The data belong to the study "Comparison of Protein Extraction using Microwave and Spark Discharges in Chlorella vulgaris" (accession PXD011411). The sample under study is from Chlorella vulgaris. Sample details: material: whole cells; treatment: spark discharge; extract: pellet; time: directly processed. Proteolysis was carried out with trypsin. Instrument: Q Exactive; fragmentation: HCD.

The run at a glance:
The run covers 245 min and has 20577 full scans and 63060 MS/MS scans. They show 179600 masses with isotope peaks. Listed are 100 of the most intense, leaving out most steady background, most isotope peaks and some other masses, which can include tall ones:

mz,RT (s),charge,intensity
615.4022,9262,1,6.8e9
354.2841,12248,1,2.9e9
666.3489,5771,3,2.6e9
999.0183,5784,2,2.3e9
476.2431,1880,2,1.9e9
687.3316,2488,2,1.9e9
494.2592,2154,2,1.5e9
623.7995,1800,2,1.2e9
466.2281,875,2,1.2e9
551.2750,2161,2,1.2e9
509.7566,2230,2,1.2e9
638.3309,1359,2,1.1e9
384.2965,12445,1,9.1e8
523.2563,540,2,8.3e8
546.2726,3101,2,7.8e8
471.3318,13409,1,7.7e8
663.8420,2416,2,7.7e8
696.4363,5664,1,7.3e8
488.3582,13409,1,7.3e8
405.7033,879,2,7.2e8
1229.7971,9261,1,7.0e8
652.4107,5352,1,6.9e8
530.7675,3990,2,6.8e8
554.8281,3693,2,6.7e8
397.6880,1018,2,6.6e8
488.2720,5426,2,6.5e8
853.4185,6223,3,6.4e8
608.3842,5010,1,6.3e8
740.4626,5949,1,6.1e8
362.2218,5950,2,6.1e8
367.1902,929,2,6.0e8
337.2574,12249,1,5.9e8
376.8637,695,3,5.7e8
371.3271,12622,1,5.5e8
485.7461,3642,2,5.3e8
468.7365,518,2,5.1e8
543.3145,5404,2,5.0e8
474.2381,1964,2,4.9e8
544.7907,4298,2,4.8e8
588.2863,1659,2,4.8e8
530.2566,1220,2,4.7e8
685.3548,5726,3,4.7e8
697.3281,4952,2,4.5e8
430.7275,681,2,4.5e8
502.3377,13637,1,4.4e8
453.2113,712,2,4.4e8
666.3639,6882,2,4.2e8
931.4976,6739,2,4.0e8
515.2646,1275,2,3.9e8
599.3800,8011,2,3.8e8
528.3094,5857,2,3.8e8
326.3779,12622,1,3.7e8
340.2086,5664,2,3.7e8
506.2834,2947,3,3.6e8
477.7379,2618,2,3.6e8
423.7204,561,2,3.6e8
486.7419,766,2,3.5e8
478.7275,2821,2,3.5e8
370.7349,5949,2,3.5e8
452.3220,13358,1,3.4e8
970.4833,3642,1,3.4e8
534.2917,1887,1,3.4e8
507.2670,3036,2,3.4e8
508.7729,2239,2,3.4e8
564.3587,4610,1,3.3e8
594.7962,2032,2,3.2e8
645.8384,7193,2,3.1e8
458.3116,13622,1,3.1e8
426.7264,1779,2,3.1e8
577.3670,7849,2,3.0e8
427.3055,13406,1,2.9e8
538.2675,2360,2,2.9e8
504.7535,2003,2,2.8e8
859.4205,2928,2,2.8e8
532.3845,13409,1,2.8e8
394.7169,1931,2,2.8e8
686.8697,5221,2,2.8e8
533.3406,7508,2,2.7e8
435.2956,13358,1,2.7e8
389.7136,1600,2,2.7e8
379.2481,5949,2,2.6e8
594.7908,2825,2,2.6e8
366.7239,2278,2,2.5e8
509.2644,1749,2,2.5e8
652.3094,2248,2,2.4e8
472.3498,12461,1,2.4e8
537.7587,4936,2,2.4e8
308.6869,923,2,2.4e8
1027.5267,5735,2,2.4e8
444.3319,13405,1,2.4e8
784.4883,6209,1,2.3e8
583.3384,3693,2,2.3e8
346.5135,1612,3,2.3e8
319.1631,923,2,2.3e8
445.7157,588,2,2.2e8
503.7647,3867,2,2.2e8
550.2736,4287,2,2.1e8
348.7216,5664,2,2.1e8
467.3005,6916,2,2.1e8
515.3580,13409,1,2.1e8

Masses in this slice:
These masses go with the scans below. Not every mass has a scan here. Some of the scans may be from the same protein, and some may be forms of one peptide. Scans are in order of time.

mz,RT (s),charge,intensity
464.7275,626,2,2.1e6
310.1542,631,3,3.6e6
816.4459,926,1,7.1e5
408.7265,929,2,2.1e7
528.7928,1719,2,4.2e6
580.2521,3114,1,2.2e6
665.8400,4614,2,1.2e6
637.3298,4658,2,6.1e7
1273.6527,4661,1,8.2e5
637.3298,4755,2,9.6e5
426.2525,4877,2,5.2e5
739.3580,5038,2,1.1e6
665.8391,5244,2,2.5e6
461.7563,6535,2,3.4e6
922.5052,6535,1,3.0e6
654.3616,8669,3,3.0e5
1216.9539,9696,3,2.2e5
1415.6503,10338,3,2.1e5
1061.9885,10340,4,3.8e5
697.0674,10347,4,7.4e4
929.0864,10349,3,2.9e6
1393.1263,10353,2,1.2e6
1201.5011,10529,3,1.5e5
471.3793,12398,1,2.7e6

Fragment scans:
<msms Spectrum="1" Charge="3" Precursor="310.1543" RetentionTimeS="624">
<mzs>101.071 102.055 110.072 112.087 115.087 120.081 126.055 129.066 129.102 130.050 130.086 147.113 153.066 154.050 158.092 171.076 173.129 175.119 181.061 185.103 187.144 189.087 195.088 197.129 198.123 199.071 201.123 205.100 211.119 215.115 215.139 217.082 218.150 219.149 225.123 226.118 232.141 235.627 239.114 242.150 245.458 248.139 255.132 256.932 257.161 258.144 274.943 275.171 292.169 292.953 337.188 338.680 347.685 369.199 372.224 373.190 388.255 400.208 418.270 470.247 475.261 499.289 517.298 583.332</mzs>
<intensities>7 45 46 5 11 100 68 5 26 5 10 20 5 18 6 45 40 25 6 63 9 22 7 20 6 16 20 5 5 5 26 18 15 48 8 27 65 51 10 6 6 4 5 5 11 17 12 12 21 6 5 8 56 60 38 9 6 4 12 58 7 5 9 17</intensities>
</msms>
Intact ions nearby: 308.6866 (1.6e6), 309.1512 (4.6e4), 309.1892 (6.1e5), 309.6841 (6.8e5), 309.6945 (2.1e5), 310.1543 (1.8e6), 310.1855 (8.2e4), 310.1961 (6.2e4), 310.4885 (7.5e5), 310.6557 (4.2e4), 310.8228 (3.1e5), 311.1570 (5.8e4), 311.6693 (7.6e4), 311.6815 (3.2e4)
Proposed sequence: ESELTHGR
Certainty: almost certain
Source protein: Chlorophyll a-b binding protein, chloroplastic (D9Q98_008852, A0A9D4TIS0)
What each peak is:
175.119  y1
232.141  y2
369.199  y3
185.103  y3^2
470.247  y4
235.627  y4^2
583.332  y5
292.169  y5^2
400.208  y7^2
217.082  b2
158.092  y1-NH3
215.115  y2-NH3
347.685  y6-H2O^2
199.071  b2-H2O
102.055  a1
189.087  a2
187.144  int(LT-CO)
195.088  int(HG)
197.129  int(LT-H2O)
211.119  int(TH-CO)
215.139  int(LT)
239.114  int(TH)
110.072  H immonium
112.087  R-NH3 immonium

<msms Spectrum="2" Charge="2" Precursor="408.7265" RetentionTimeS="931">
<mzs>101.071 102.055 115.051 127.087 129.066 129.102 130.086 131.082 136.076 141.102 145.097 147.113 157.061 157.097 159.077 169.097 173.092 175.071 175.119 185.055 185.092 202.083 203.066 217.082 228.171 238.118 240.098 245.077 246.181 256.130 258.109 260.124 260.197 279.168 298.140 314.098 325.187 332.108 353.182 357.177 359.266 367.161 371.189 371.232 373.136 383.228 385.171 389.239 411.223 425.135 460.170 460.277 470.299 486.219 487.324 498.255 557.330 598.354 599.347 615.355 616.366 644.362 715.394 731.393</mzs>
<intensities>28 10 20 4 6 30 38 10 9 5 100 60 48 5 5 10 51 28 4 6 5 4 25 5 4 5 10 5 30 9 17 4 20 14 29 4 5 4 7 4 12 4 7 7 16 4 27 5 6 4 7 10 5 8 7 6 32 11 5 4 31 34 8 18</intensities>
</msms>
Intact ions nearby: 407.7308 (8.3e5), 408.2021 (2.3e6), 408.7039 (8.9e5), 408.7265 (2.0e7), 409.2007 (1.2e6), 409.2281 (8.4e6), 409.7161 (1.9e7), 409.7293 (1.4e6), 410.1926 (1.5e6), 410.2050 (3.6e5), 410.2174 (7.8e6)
Proposed sequence: TASPAEIK
Certainty: almost certain
Source protein: Chlorophyll a-b binding protein, chloroplastic (D9Q98_008852, A0A9D4TIS0)
What each peak is:
147.113  y1
260.197  y2
389.239  y3
460.277  y4
557.330  y5
279.168  y5^2
644.362  y6
715.394  y7
173.092  b2
260.124  b3
357.177  b4
129.102  y1-H2O
130.086  y1-NH3
371.232  y3-H2O
145.097  a2
131.082  int(AS-CO)
141.102  int(PA-CO)
157.097  int(SP-CO)
159.077  int(AS)
169.097  int(PA)
185.092  int(SP)
238.118  int(ASP-H2O)
256.130  int(ASP)
298.140  int(PAE)
385.171  int(SPAE)
411.223  int(PAEI)
102.055  E immonium
Apparently also in the isolation window: SDEQIVK (2+, m/z 409.72): b2 203.066, y2 246.181, b3 332.108, y3 359.266, b4 460.170, y4 487.324, y5 616.366, y6 731.393

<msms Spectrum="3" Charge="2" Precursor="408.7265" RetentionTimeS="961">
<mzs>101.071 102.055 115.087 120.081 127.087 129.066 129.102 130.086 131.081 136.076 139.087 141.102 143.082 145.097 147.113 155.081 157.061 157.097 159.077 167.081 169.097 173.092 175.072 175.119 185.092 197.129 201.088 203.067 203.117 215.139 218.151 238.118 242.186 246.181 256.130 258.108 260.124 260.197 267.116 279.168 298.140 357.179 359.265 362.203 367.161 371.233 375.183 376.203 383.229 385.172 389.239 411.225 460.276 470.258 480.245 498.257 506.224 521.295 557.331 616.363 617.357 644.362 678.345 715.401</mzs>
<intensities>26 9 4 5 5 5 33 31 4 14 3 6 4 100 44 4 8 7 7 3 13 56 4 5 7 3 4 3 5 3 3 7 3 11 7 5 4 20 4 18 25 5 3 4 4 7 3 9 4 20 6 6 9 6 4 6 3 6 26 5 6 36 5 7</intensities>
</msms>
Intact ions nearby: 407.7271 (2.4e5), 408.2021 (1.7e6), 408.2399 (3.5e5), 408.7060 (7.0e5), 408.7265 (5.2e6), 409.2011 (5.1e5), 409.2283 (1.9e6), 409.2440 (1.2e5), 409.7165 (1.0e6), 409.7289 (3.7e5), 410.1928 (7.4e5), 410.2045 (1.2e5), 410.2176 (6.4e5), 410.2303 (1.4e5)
Same precursor as scan 2. Recurring here: that scan's y1, y2, y3, y4, y5, y5^2, y6 and y7.
Proposed sequence: TASPAEIK
Certainty: almost certain
Source protein: Chlorophyll a-b binding protein, chloroplastic (D9Q98_008852, A0A9D4TIS0)
What each peak is:
147.113  y1
260.197  y2
389.239  y3
460.276  y4
557.331  y5
279.168  y5^2
644.362  y6
715.401  y7
173.092  b2
260.124  b3
357.179  b4
129.102  y1-H2O
130.086  y1-NH3
242.186  y2-H2O
371.233  y3-H2O
155.081  b2-H2O
145.097  a2
131.081  int(AS-CO)
141.102  int(PA-CO)
157.097  int(SP-CO)
159.077  int(AS)
167.081  int(SP-H2O)
169.097  int(PA)
185.092  int(SP)
201.088  int(AE)
238.118  int(ASP-H2O)
256.130  int(ASP)
298.140  int(PAE)
385.172  int(SPAE)
411.225  int(PAEI)
102.055  E immonium

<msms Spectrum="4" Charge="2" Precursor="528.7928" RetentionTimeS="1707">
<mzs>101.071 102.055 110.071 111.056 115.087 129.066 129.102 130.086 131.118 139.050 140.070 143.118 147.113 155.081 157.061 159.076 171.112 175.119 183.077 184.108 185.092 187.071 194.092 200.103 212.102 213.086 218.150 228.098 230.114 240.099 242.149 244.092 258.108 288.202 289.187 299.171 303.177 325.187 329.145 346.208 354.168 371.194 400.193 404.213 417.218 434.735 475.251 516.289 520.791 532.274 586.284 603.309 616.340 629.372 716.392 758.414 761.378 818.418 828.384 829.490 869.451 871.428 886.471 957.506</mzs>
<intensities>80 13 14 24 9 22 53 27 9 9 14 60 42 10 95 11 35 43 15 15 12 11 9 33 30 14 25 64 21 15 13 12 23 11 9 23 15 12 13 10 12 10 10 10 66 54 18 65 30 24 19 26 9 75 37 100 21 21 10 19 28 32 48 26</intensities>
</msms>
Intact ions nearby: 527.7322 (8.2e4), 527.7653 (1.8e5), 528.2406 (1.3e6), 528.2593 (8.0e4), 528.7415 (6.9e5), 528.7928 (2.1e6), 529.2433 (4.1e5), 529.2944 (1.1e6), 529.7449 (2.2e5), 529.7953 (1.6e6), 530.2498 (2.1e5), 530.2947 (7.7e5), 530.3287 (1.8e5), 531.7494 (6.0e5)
Proposed sequence: VAQELVNQR
Certainty: almost certain
Source protein: Chlorophyll a-b binding protein, chloroplastic (D9Q98_008852, A0A9D4TIS0)
What each peak is:
175.119  y1
303.177  y2
417.218  y3
516.289  y4
629.372  y5
758.414  y6
886.471  y7
957.506  y8
171.112  b2
299.171  b3
400.193  y3-NH3
371.194  y6-NH3^2
869.451  y7-NH3
434.735  y7-H2O^2
143.118  a2
329.145  int(AQE)
101.071  Q immonium
102.055  E immonium

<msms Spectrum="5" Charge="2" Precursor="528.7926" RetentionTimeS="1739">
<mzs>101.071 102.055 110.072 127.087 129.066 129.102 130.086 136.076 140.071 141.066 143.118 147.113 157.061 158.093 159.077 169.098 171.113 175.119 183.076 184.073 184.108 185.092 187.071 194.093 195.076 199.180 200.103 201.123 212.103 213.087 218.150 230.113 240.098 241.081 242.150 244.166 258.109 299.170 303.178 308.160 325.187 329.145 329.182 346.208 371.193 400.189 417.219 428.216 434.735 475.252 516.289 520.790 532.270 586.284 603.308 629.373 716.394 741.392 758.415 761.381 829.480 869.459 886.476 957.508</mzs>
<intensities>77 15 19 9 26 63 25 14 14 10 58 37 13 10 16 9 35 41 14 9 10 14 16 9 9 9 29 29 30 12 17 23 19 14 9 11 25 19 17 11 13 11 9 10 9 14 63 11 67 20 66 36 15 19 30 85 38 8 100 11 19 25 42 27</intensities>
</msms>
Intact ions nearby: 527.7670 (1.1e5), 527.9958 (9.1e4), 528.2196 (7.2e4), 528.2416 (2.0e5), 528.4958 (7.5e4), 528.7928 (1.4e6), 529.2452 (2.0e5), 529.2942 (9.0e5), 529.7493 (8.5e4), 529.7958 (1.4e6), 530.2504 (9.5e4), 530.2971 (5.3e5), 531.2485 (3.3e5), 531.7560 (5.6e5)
The same precursor as scan 4. Shared peaks include scan 4's y1, y2, y3, y4, y5, y6, y7 and y8.
Proposed sequence: VAQELVNQR
Certainty: almost certain
Source protein: Chlorophyll a-b binding protein, chloroplastic (D9Q98_008852, A0A9D4TIS0)
What each peak is:
175.119  y1
303.178  y2
417.219  y3
516.289  y4
629.373  y5
758.415  y6
886.476  y7
957.508  y8
171.113  b2
299.170  b3
428.216  b4
158.093  y1-NH3
400.189  y3-NH3
741.392  y6-NH3
371.193  y6-NH3^2
434.735  y7-H2O^2
143.118  a2
200.103  int(AQ)
230.113  int(QE-CO)
240.098  int(QE-H2O)
258.109  int(QE)
329.145  int(AQE)
101.071  Q immonium
102.055  E immonium

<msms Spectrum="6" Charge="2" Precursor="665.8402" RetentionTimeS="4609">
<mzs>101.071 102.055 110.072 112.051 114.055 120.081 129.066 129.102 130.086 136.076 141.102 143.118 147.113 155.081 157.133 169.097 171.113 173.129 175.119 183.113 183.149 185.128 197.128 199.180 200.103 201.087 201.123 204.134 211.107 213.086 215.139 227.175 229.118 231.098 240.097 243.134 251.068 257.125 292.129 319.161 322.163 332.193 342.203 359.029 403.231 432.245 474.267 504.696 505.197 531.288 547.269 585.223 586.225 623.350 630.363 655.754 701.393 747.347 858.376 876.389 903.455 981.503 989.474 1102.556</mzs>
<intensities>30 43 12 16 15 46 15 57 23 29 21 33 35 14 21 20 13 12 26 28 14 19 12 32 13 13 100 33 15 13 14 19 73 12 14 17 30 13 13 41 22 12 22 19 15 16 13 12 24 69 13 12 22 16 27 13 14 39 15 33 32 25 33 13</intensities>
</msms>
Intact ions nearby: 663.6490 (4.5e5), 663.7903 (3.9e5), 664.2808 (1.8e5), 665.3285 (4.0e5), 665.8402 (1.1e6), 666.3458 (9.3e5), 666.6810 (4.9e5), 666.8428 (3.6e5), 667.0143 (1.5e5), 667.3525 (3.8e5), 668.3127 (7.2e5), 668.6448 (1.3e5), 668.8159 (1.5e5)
Proposed sequence: EVILEAEDID[+57.0215]K
Certainty: more likely than not
Source protein: Chlorophyll a-b binding protein, chloroplastic (D9Q98_008852, A0A9D4TIS0), if the peptide is right
What each peak is:
147.113  y1
319.161  y2
432.245  y3
547.269  y4
747.347  y6
876.389  y7
989.474  y8
1102.556  y9
229.118  b2
342.203  b3
129.102  y1-H2O
130.086  y1-NH3
858.376  y7-H2O
211.107  b2-H2O
102.055  a1
201.123  a2

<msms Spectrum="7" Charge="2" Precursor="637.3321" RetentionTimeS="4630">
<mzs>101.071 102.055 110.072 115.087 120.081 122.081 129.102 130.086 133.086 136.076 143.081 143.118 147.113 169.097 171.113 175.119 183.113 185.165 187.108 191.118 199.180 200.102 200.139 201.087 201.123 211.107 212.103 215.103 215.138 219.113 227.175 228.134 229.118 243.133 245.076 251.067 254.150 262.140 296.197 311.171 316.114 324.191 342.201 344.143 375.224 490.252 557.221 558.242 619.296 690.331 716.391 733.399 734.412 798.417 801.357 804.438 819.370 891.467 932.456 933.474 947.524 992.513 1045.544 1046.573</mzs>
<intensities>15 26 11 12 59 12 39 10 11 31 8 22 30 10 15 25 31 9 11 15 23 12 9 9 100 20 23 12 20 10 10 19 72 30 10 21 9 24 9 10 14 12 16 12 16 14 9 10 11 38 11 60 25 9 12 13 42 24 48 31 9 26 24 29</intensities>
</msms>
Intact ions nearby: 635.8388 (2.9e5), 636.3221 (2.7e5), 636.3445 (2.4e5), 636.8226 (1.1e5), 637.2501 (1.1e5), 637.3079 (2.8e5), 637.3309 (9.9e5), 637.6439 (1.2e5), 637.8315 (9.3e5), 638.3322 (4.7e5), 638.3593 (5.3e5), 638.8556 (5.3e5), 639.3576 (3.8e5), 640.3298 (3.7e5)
Proposed sequence: EVILEAEDIDK
Certainty: almost certain
Source protein: Chlorophyll a-b binding protein, chloroplastic (D9Q98_008852, A0A9D4TIS0)
What each peak is:
147.113  y1
262.140  y2
375.224  y3
490.252  y4
619.296  y5
690.331  y6
819.370  y7
932.456  y8
1045.544  y9
229.118  b2
342.201  b3
129.102  y1-H2O
130.086  y1-NH3
801.357  y7-H2O
211.107  b2-H2O
324.191  b3-H2O
102.055  a1
201.123  a2
316.114  int(AED)
344.143  int(DID)

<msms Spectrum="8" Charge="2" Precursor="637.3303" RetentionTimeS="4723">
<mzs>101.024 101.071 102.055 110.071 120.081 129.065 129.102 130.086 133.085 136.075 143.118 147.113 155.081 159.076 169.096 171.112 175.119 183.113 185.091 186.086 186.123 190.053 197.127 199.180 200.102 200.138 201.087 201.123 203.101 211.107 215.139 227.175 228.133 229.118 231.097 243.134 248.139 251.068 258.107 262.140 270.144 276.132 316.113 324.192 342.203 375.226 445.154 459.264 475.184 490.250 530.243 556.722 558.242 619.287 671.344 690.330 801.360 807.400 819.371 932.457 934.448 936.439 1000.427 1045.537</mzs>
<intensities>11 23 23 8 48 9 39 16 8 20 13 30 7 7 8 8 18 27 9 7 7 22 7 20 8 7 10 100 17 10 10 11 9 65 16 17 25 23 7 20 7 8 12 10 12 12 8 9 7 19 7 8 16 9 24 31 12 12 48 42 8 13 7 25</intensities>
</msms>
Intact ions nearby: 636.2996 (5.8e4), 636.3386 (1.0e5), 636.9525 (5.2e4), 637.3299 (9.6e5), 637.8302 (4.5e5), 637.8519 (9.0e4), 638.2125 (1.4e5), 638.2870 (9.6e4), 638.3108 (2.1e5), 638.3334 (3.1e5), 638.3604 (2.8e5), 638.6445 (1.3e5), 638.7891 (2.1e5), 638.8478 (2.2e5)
Same precursor as scan 7, but 2 min later. Recurring here: that scan's y2, y3, y4, y5, y6, y7, y8 and y9.
Proposed sequence: EVILEAEDIDK
Certainty: almost certain
Source protein: Chlorophyll a-b binding protein, chloroplastic (D9Q98_008852, A0A9D4TIS0)
What each peak is:
147.113  y1
262.140  y2
375.226  y3
490.250  y4
619.287  y5
690.330  y6
819.371  y7
932.457  y8
1045.537  y9
229.118  b2
342.203  b3
129.102  y1-H2O
130.086  y1-NH3
801.360  y7-H2O
211.107  b2-H2O
324.192  b3-H2O
102.055  a1
201.123  a2
199.180  int(IL-CO)
201.087  int(EA)
215.139  int(LE-CO)
227.175  int(IL)
243.134  int(LE)
316.113  int(AED)
445.154  int(EAED)

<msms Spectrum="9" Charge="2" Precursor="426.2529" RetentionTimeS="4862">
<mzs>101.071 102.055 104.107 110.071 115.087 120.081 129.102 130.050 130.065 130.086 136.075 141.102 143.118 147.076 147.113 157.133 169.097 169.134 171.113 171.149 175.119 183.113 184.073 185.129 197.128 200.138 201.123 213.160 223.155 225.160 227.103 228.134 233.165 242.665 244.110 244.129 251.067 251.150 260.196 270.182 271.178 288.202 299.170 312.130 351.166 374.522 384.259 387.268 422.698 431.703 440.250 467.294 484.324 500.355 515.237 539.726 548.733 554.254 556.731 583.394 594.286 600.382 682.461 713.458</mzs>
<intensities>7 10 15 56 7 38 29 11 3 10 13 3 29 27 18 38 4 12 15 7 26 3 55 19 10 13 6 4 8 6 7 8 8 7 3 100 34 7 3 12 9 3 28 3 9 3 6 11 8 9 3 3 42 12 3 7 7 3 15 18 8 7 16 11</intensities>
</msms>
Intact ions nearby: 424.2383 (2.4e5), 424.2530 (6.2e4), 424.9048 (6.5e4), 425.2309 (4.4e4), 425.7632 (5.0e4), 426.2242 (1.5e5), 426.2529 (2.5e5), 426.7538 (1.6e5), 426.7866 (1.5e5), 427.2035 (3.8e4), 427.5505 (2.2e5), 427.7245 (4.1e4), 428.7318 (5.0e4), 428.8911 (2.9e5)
Proposed sequence: ALNIPVPQ
Certainty: about even
Source protein: Chlorophyll a-b binding protein, chloroplastic (D9Q98_008852, A0A9D4TIS0), if the peptide is right
What each peak is:
147.076  y1
244.129  y2
440.250  y4
185.129  b2
299.170  b3
130.050  y1-NH3
227.103  y2-NH3
157.133  a2
271.178  a3
101.071  Q immonium

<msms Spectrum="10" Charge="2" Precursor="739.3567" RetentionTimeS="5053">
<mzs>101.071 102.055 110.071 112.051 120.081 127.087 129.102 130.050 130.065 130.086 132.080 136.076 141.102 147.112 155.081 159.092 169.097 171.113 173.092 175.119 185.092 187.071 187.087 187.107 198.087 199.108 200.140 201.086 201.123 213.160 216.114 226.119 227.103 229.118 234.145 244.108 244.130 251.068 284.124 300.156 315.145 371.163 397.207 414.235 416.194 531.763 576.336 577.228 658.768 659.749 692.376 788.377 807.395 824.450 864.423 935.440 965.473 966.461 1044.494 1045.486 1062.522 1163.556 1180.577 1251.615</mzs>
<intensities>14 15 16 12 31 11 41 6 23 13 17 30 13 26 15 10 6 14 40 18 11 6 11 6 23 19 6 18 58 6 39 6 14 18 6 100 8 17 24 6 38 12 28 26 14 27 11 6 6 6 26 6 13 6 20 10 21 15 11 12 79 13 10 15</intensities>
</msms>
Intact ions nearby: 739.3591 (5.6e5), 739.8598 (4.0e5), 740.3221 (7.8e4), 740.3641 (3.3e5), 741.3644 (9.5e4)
Proposed sequence: GWATPTGN[+0.9840]GFNNLK
Certainty: almost certain
Source protein: Chlorophyll a-b binding protein, chloroplastic (D9Q98_008852, A0A9D4TIS0)
What each peak is:
147.112  y1
692.376  y6
807.395  y7
864.423  y8
965.473  y9
1062.522  y10
531.763  y10^2
1163.556  y11
244.108  b2
315.145  b3
416.194  b4
129.102  y1-H2O
130.086  y1-NH3
1044.494  y10-H2O
1045.486  y10-NH3
216.114  a2
155.081  int(AT-H2O)
171.113  int(TP-CO)
173.092  int(AT)
199.108  int(TP)
300.156  int(TPT)
120.081  F immonium
159.092  W immonium

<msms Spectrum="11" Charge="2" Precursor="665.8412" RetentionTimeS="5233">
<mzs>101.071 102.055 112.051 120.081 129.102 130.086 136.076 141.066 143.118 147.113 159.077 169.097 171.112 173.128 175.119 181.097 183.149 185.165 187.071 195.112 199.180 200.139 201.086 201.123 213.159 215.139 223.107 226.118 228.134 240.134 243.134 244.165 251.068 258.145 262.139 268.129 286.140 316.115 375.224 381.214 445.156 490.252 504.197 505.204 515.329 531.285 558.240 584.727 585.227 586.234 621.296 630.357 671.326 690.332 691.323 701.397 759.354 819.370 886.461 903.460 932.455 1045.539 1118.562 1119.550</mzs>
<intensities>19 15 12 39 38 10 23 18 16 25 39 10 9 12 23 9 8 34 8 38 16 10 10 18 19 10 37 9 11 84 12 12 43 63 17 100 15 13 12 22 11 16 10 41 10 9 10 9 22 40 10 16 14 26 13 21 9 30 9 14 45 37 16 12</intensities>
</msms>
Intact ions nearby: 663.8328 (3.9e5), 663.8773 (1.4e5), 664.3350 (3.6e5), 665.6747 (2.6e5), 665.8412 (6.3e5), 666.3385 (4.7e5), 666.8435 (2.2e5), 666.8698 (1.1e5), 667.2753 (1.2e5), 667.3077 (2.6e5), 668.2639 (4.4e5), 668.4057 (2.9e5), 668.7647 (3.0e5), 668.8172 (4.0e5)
Proposed sequence: E[+57.0215]VILEAEDIDK
Certainty: about even
Also possible: [+57.0215]-EVILEAEDIDK [less likely]
Same sequence; the site is what is uncertain.
Source protein: Chlorophyll a-b binding protein, chloroplastic (D9Q98_008852, A0A9D4TIS0)
What each peak is, taking the likeliest candidate:
147.113  y1
262.139  y2
375.224  y3
490.252  y4
690.332  y6
819.370  y7
932.455  y8
1045.539  y9
286.140  b2
129.102  y1-H2O
130.086  y1-NH3
268.129  b2-H2O
381.214  b3-H2O
159.077  a1
258.145  a2
316.115  int(AED)
445.156  int(EAED)
102.055  E immonium

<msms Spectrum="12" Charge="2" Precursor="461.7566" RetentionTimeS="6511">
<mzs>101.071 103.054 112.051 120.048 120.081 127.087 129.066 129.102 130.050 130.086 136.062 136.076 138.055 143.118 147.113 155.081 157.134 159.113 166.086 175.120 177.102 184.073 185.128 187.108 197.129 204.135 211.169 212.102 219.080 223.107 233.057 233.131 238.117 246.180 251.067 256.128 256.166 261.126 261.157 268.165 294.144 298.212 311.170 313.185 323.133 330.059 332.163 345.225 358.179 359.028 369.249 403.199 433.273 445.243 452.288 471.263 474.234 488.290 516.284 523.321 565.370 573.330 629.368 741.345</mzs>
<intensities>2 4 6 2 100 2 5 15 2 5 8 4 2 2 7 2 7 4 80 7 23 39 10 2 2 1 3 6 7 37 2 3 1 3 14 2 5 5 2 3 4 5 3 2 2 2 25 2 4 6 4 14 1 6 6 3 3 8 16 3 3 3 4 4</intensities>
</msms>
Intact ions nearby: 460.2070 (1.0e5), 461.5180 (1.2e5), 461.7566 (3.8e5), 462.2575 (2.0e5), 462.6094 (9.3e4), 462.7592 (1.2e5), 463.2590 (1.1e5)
Proposed sequence: LAM[+15.9949]IAIAGF
Certainty: almost certain
Source protein: Chlorophyll a-b binding protein, chloroplastic (D9Q98_008852, A0A9D4TIS0)
What each peak is:
166.086  y1
223.107  y2
294.144  y3
185.128  b2
332.163  b3
445.243  b4
516.284  b5
629.368  b6
268.165  b3-CH4SO
452.288  b5-CH4SO
565.370  b6-CH4SO
157.134  a2
488.290  a5
101.071  int(AG-CO)
129.066  int(AG)
219.080  int(AM[+15.9949])
233.131  int(M[+15.9949]I-CO)
256.166  int(AIA)
261.126  int(M[+15.9949]I)
298.212  int(IAI)
313.185  int(AIAG)
369.249  int(IAIA)
403.199  int(AM[+15.9949]IA)
120.081  F immonium

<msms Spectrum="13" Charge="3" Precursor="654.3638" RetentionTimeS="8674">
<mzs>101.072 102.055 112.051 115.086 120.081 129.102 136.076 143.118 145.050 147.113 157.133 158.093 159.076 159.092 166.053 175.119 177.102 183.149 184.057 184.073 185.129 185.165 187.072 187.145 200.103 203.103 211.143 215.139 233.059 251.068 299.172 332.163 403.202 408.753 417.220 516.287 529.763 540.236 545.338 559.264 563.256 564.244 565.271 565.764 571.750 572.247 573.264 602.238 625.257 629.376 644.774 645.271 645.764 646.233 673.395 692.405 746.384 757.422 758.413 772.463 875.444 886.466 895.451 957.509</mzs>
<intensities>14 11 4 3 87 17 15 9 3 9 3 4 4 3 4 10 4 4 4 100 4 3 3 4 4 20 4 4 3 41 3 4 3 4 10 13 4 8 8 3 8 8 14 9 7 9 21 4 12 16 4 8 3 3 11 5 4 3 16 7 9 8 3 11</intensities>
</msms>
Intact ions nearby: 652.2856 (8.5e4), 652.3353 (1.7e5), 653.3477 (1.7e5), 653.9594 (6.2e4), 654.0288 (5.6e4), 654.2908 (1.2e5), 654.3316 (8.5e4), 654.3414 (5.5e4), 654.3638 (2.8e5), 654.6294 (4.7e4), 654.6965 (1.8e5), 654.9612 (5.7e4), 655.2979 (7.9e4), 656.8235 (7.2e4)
Proposed sequence: LAM[+15.9949]IAIAGFVAQELVNQR picked at isotope +1
Certainty: almost certain
Source protein: Chlorophyll a-b binding protein, chloroplastic (D9Q98_008852, A0A9D4TIS0)
What each peak is:
175.119  y1
417.220  y3
758.413  y6
886.466  y7
957.509  y8
185.129  b2
332.163  b3
516.287  b5
629.376  b6
757.422  b8
158.093  y1-NH3
157.133  a2
299.172  int(VAQ)
403.202  int(AM[+15.9949]IA)
101.072  Q immonium
102.055  E immonium
120.081  F immonium

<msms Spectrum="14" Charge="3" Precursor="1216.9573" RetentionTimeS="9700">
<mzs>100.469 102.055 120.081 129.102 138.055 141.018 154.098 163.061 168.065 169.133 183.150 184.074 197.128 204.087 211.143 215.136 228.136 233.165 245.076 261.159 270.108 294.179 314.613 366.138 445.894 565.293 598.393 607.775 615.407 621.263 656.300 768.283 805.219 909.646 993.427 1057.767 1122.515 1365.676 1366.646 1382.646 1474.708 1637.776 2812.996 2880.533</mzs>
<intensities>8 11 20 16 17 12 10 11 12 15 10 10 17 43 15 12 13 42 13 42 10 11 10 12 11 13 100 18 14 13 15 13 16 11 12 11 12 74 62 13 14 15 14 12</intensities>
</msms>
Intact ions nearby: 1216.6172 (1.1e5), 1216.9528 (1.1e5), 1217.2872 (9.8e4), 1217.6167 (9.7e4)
Proposed sequence: unidentified

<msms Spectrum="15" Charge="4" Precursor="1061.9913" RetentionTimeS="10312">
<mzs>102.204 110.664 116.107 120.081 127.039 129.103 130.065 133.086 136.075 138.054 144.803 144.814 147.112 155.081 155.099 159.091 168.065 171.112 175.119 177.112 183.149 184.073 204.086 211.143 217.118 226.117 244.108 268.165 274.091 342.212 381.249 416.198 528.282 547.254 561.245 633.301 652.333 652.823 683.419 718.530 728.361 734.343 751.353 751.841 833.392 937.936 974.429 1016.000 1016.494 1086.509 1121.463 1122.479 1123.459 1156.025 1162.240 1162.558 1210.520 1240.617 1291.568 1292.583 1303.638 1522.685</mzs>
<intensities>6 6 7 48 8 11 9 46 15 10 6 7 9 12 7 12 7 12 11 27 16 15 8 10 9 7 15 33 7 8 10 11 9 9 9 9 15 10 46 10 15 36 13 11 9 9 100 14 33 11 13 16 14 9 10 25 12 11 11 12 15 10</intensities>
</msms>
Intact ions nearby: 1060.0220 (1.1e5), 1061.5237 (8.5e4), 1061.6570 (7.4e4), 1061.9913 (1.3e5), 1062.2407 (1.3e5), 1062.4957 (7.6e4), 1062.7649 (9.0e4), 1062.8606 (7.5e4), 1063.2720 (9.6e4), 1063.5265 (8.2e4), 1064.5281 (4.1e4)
Proposed sequence: GWATPTGN[+0.9840]GFNNLKEEYEPGFLGFDPLGIM[+15.9949]PEDDEELK picked at isotope +1
Certainty: less likely
Also possible: GWATPTGNGFNNLKEEYEPGFLGFDPLGIM[+15.9949]PEDDEELK picked at isotope +2 [less likely]; GWATPTGNGFN[+0.9840]NLKEEYEPGFLGFDPLGIM[+15.9949]PEDDEELK picked at isotope +1 [less likely]; GWATPTGNGFNN[+0.9840]LKEEYEPGFLGFDPLGIM[+15.9949]PEDDEELK picked at isotope +1 [less likely]
The 1 Da shift has two readings: isotope or deamidation.
Source protein: Chlorophyll a-b binding protein, chloroplastic (D9Q98_008852, A0A9D4TIS0), if the peptide is right
What each peak is, taking the likeliest candidate:
147.112  y1
633.301  y5
974.429  y8
1121.463  y9
561.245  y9^2
1291.568  y11
751.353  y13^2
244.108  b2
416.198  b4
1156.025  b21^2
129.103  y1-H2O
268.165  int(PLG)
381.249  int(PLGI)
528.282  int(PLGIM[+15.9949])
120.081  F immonium
136.075  Y immonium
159.091  W immonium

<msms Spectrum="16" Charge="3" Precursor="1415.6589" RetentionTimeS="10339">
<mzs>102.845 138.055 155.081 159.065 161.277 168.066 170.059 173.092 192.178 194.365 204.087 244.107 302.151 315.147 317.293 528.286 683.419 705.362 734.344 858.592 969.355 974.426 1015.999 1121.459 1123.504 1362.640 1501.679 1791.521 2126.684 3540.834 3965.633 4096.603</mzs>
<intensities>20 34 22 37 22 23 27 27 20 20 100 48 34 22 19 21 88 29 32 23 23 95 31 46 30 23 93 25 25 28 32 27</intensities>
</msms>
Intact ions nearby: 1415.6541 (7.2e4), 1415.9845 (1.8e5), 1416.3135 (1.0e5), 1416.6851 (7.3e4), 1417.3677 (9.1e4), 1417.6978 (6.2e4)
Proposed sequence: GWATPTGNGFNNLKEEYEPGFLGFDPLGIM[+15.9949]PEDDEELK picked at isotope +2
Certainty: about even
Also possible: GWATPTGN[+0.9840]GFNNLKEEYEPGFLGFDPLGIM[+15.9949]PEDDEELK picked at isotope +1 [less likely]
The 1 Da shift has two readings: isotope or deamidation.
Source protein: Chlorophyll a-b binding protein, chloroplastic (D9Q98_008852, A0A9D4TIS0), if the peptide is right
What each peak is, taking the likeliest candidate:
974.426  y8
1121.459  y9
1501.679  y13
244.107  b2
315.147  b3
1362.640  b25-H2O^2
302.151  int(PGF)
528.286  int(PLGIM[+15.9949])

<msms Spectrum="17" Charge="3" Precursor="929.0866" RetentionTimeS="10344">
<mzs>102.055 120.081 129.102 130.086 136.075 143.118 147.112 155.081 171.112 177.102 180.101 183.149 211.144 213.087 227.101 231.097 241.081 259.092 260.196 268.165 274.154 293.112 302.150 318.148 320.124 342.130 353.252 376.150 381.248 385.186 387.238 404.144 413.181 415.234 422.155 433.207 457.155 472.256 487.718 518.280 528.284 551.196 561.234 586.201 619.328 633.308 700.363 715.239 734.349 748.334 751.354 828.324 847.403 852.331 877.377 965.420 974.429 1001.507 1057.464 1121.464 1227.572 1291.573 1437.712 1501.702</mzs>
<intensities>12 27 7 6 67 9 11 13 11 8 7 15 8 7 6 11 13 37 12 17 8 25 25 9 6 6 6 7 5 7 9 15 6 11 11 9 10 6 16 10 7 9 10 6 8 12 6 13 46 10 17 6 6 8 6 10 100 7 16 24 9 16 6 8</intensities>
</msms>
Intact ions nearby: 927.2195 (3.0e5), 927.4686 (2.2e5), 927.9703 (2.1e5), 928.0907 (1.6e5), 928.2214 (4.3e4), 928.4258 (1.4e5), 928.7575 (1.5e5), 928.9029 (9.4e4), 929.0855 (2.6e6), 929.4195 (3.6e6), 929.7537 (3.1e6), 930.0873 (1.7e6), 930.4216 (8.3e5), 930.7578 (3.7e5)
Proposed sequence: EEYEPGFLGFDPLGIM[+15.9949]PEDDEELK
Certainty: almost certain
Source protein: Chlorophyll a-b binding protein, chloroplastic (D9Q98_008852, A0A9D4TIS0)
What each peak is:
147.112  y1
260.196  y2
518.280  y4
633.308  y5
748.334  y6
877.377  y7
974.429  y8
487.718  y8^2
1121.464  y9
561.234  y9^2
1291.573  y11
1501.702  y13
751.354  y13^2
259.092  b2
422.155  b3
551.196  b4
852.331  b7
965.420  b8
129.102  y1-H2O
130.086  y1-NH3
1057.464  y9-CH4SO
1227.572  y11-CH4SO
1437.712  y13-CH4SO
241.081  b2-H2O
404.144  b3-H2O
102.055  a1
231.097  a2
143.118  int(LG-CO)
155.081  int(PG)
171.112  int(LG)
183.149  int(PL-CO)
211.144  int(PL)
213.087  int(DP)
227.101  int(EP)
268.165  int(PLG)
293.112  int(EY)
302.150  int(PGF)
318.148  int(GIM[+15.9949])
320.124  int(GFD)
342.130  int(PED)
381.248  int(PLGI)
415.234  int(PGFL)
433.207  int(LGFD)
457.155  int(PEDD)
472.256  int(PGFLG)
528.284  int(PLGIM[+15.9949])
586.201  int(PEDDE)
715.239  int(PEDDEE)
120.081  F immonium
136.075  Y immonium

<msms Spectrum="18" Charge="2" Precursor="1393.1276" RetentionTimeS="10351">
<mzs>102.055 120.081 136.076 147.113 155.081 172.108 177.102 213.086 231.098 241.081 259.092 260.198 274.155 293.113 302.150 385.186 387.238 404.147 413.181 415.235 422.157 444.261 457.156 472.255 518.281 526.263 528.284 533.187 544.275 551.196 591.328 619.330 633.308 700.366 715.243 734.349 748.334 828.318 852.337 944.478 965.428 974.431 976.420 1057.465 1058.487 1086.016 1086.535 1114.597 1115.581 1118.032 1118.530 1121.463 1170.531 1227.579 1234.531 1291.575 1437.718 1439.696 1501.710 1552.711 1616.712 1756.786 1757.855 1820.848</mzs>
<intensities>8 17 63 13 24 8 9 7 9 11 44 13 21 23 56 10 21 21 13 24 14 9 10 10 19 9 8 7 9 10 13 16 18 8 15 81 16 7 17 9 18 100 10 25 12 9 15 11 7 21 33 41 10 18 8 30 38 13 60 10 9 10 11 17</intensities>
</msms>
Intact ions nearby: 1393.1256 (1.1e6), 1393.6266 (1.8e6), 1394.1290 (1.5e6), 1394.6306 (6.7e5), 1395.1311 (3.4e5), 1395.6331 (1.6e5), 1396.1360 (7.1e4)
The same neutral mass as scan 17, at another charge and at about the same time. Recurring here: that scan's y2, y4, y5, y6, y8, y9, y11 and y13.
Proposed sequence: EEYEPGFLGFDPLGIM[+15.9949]PEDDEELK
Certainty: almost certain
Source protein: Chlorophyll a-b binding protein, chloroplastic (D9Q98_008852, A0A9D4TIS0)
What each peak is:
147.113  y1
260.198  y2
518.281  y4
633.308  y5
748.334  y6
974.431  y8
1121.463  y9
1234.531  y10
1291.575  y11
1501.710  y13
1616.712  y14
1820.848  y16
1118.032  y20^2
259.092  b2
422.157  b3
551.196  b4
852.337  b7
965.428  b8
1057.465  y9-CH4SO
1227.579  y11-CH4SO
1437.718  y13-CH4SO
241.081  b2-H2O
404.147  b3-H2O
533.187  b4-H2O
102.055  a1
231.098  a2
155.081  int(PG)
213.086  int(DP)
293.113  int(EY)
302.150  int(PGF)
415.235  int(PGFL)
457.156  int(PEDD)
472.255  int(PGFLG)
528.284  int(PLGIM[+15.9949])
715.243  int(PEDDEE)
120.081  F immonium
136.076  Y immonium
1118.530  y20^2 M+1

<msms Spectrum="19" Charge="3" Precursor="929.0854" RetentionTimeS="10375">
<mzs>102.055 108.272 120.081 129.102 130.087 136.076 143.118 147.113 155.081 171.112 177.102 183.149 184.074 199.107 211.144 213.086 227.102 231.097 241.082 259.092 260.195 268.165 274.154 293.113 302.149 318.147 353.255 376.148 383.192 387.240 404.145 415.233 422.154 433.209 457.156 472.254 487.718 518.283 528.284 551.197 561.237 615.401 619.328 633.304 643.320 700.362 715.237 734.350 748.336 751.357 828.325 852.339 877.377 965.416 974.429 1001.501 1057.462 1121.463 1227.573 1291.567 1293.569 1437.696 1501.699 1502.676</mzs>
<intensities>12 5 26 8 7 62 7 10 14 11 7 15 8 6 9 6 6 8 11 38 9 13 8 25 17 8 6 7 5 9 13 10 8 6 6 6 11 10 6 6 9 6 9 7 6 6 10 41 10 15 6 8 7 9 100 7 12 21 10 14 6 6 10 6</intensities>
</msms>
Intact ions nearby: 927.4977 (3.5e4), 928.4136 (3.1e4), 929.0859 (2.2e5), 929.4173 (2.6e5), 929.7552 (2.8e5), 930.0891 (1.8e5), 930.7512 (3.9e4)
The same precursor as scan 17. Shared peaks include that scan's y7, y8, y8^2, y9, y9^2, y11, y13 and y13^2.
Proposed sequence: EEYEPGFLGFDPLGIM[+15.9949]PEDDEELK
Certainty: almost certain
Source protein: Chlorophyll a-b binding protein, chloroplastic (D9Q98_008852, A0A9D4TIS0)
What each peak is:
147.113  y1
260.195  y2
518.283  y4
633.304  y5
748.336  y6
877.377  y7
974.429  y8
487.718  y8^2
1121.463  y9
561.237  y9^2
1291.567  y11
1501.699  y13
751.357  y13^2
259.092  b2
422.154  b3
551.197  b4
852.339  b7
965.416  b8
129.102  y1-H2O
130.087  y1-NH3
1057.462  y9-CH4SO
1227.573  y11-CH4SO
241.082  b2-H2O
404.145  b3-H2O
102.055  a1
231.097  a2
143.118  int(LG-CO)
155.081  int(PG)
171.112  int(LG)
183.149  int(PL-CO)
199.107  int(EP-CO)
211.144  int(PL)
213.086  int(DP)
227.102  int(EP)
268.165  int(PLG)
293.113  int(EY)
302.149  int(PGF)
318.147  int(GIM[+15.9949])
383.192  int(DPLG)
415.233  int(PGFL)
433.209  int(LGFD)
457.156  int(PEDD)
472.254  int(PGFLG)
528.284  int(PLGIM[+15.9949])
715.237  int(PEDDEE)
120.081  F immonium
136.076  Y immonium

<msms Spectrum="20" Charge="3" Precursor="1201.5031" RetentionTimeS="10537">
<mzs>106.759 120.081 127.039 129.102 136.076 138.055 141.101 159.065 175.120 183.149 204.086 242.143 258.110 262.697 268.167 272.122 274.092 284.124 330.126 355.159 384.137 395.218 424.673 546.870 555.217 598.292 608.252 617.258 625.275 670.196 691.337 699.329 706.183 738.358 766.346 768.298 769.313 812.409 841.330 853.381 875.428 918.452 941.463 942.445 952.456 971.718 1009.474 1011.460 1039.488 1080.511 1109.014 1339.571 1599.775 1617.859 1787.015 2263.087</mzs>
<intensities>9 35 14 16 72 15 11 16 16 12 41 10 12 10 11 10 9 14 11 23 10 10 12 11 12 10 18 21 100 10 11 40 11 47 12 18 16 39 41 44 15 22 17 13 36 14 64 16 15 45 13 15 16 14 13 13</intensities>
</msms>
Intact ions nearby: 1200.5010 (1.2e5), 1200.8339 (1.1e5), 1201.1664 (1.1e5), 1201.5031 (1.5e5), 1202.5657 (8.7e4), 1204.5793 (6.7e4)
Proposed sequence: none found

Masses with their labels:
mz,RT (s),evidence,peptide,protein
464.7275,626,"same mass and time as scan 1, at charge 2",ESELTHGR,"Chlorophyll a-b binding protein, chloroplastic (A0A9D4TIS0)"
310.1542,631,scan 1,ESELTHGR,"Chlorophyll a-b binding protein, chloroplastic (A0A9D4TIS0)"
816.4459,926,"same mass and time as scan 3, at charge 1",TASPAEIK,"Chlorophyll a-b binding protein, chloroplastic (A0A9D4TIS0)"
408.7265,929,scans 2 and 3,TASPAEIK,"Chlorophyll a-b binding protein, chloroplastic (A0A9D4TIS0)"
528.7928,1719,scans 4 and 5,VAQELVNQR,"Chlorophyll a-b binding protein, chloroplastic (A0A9D4TIS0)"
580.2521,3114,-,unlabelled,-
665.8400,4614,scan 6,EVILEAEDID[+57.0215]K (uncertain),"Chlorophyll a-b binding protein, chloroplastic (A0A9D4TIS0), if the peptide is right"
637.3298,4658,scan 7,EVILEAEDIDK,"Chlorophyll a-b binding protein, chloroplastic (A0A9D4TIS0)"
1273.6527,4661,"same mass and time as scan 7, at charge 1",EVILEAEDIDK,"Chlorophyll a-b binding protein, chloroplastic (A0A9D4TIS0)"
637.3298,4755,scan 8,EVILEAEDIDK,"Chlorophyll a-b binding protein, chloroplastic (A0A9D4TIS0)"
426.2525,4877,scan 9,ALNIPVPQ (uncertain),"Chlorophyll a-b binding protein, chloroplastic (A0A9D4TIS0), if the peptide is right"
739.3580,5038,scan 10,GWATPTGN[+0.9840]GFNNLK,"Chlorophyll a-b binding protein, chloroplastic (A0A9D4TIS0)"
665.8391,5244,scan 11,E[+57.0215]VILEAEDIDK (site uncertain),"Chlorophyll a-b binding protein, chloroplastic (A0A9D4TIS0)"
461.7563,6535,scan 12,LAM[+15.9949]IAIAGF,"Chlorophyll a-b binding protein, chloroplastic (A0A9D4TIS0)"
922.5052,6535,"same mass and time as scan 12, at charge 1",LAM[+15.9949]IAIAGF,"Chlorophyll a-b binding protein, chloroplastic (A0A9D4TIS0)"
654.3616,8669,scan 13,LAM[+15.9949]IAIAGFVAQELVNQR picked at isotope +1,"Chlorophyll a-b binding protein, chloroplastic (A0A9D4TIS0)"
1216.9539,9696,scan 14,unlabelled,-
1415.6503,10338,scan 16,GWATPTGNGFNNLKEEYEPGFLGFDPLGIM[+15.9949]PEDDEELK picked at isotope +2 (only a guess),"Chlorophyll a-b binding protein, chloroplastic (A0A9D4TIS0), if the peptide is right"
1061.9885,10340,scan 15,GWATPTGN[+0.9840]GFNNLKEEYEPGFLGFDPLGIM[+15.9949]PEDDEELK picked at isotope +1 (only a guess),"Chlorophyll a-b binding protein, chloroplastic (A0A9D4TIS0), if the peptide is right"
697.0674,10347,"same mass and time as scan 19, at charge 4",EEYEPGFLGFDPLGIM[+15.9949]PEDDEELK,"Chlorophyll a-b binding protein, chloroplastic (A0A9D4TIS0)"
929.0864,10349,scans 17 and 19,EEYEPGFLGFDPLGIM[+15.9949]PEDDEELK,"Chlorophyll a-b binding protein, chloroplastic (A0A9D4TIS0)"
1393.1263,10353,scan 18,EEYEPGFLGFDPLGIM[+15.9949]PEDDEELK,"Chlorophyll a-b binding protein, chloroplastic (A0A9D4TIS0)"
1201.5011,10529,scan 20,unlabelled,-
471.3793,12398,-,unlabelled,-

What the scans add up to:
- Scans 1, 2, 3, 4, 5, 7, 8, 10, 11, 12, 13, 17, 18 and 19: 8 peptides of Chlorophyll a-b binding protein, chloroplastic (D9Q98_008852, A0A9D4TIS0). These scans cover residues 78-85, 89-96, 161-198, 210-227 and 240-250 of its 258 residues. Scans 6, 9, 15 and 16 may belong here too.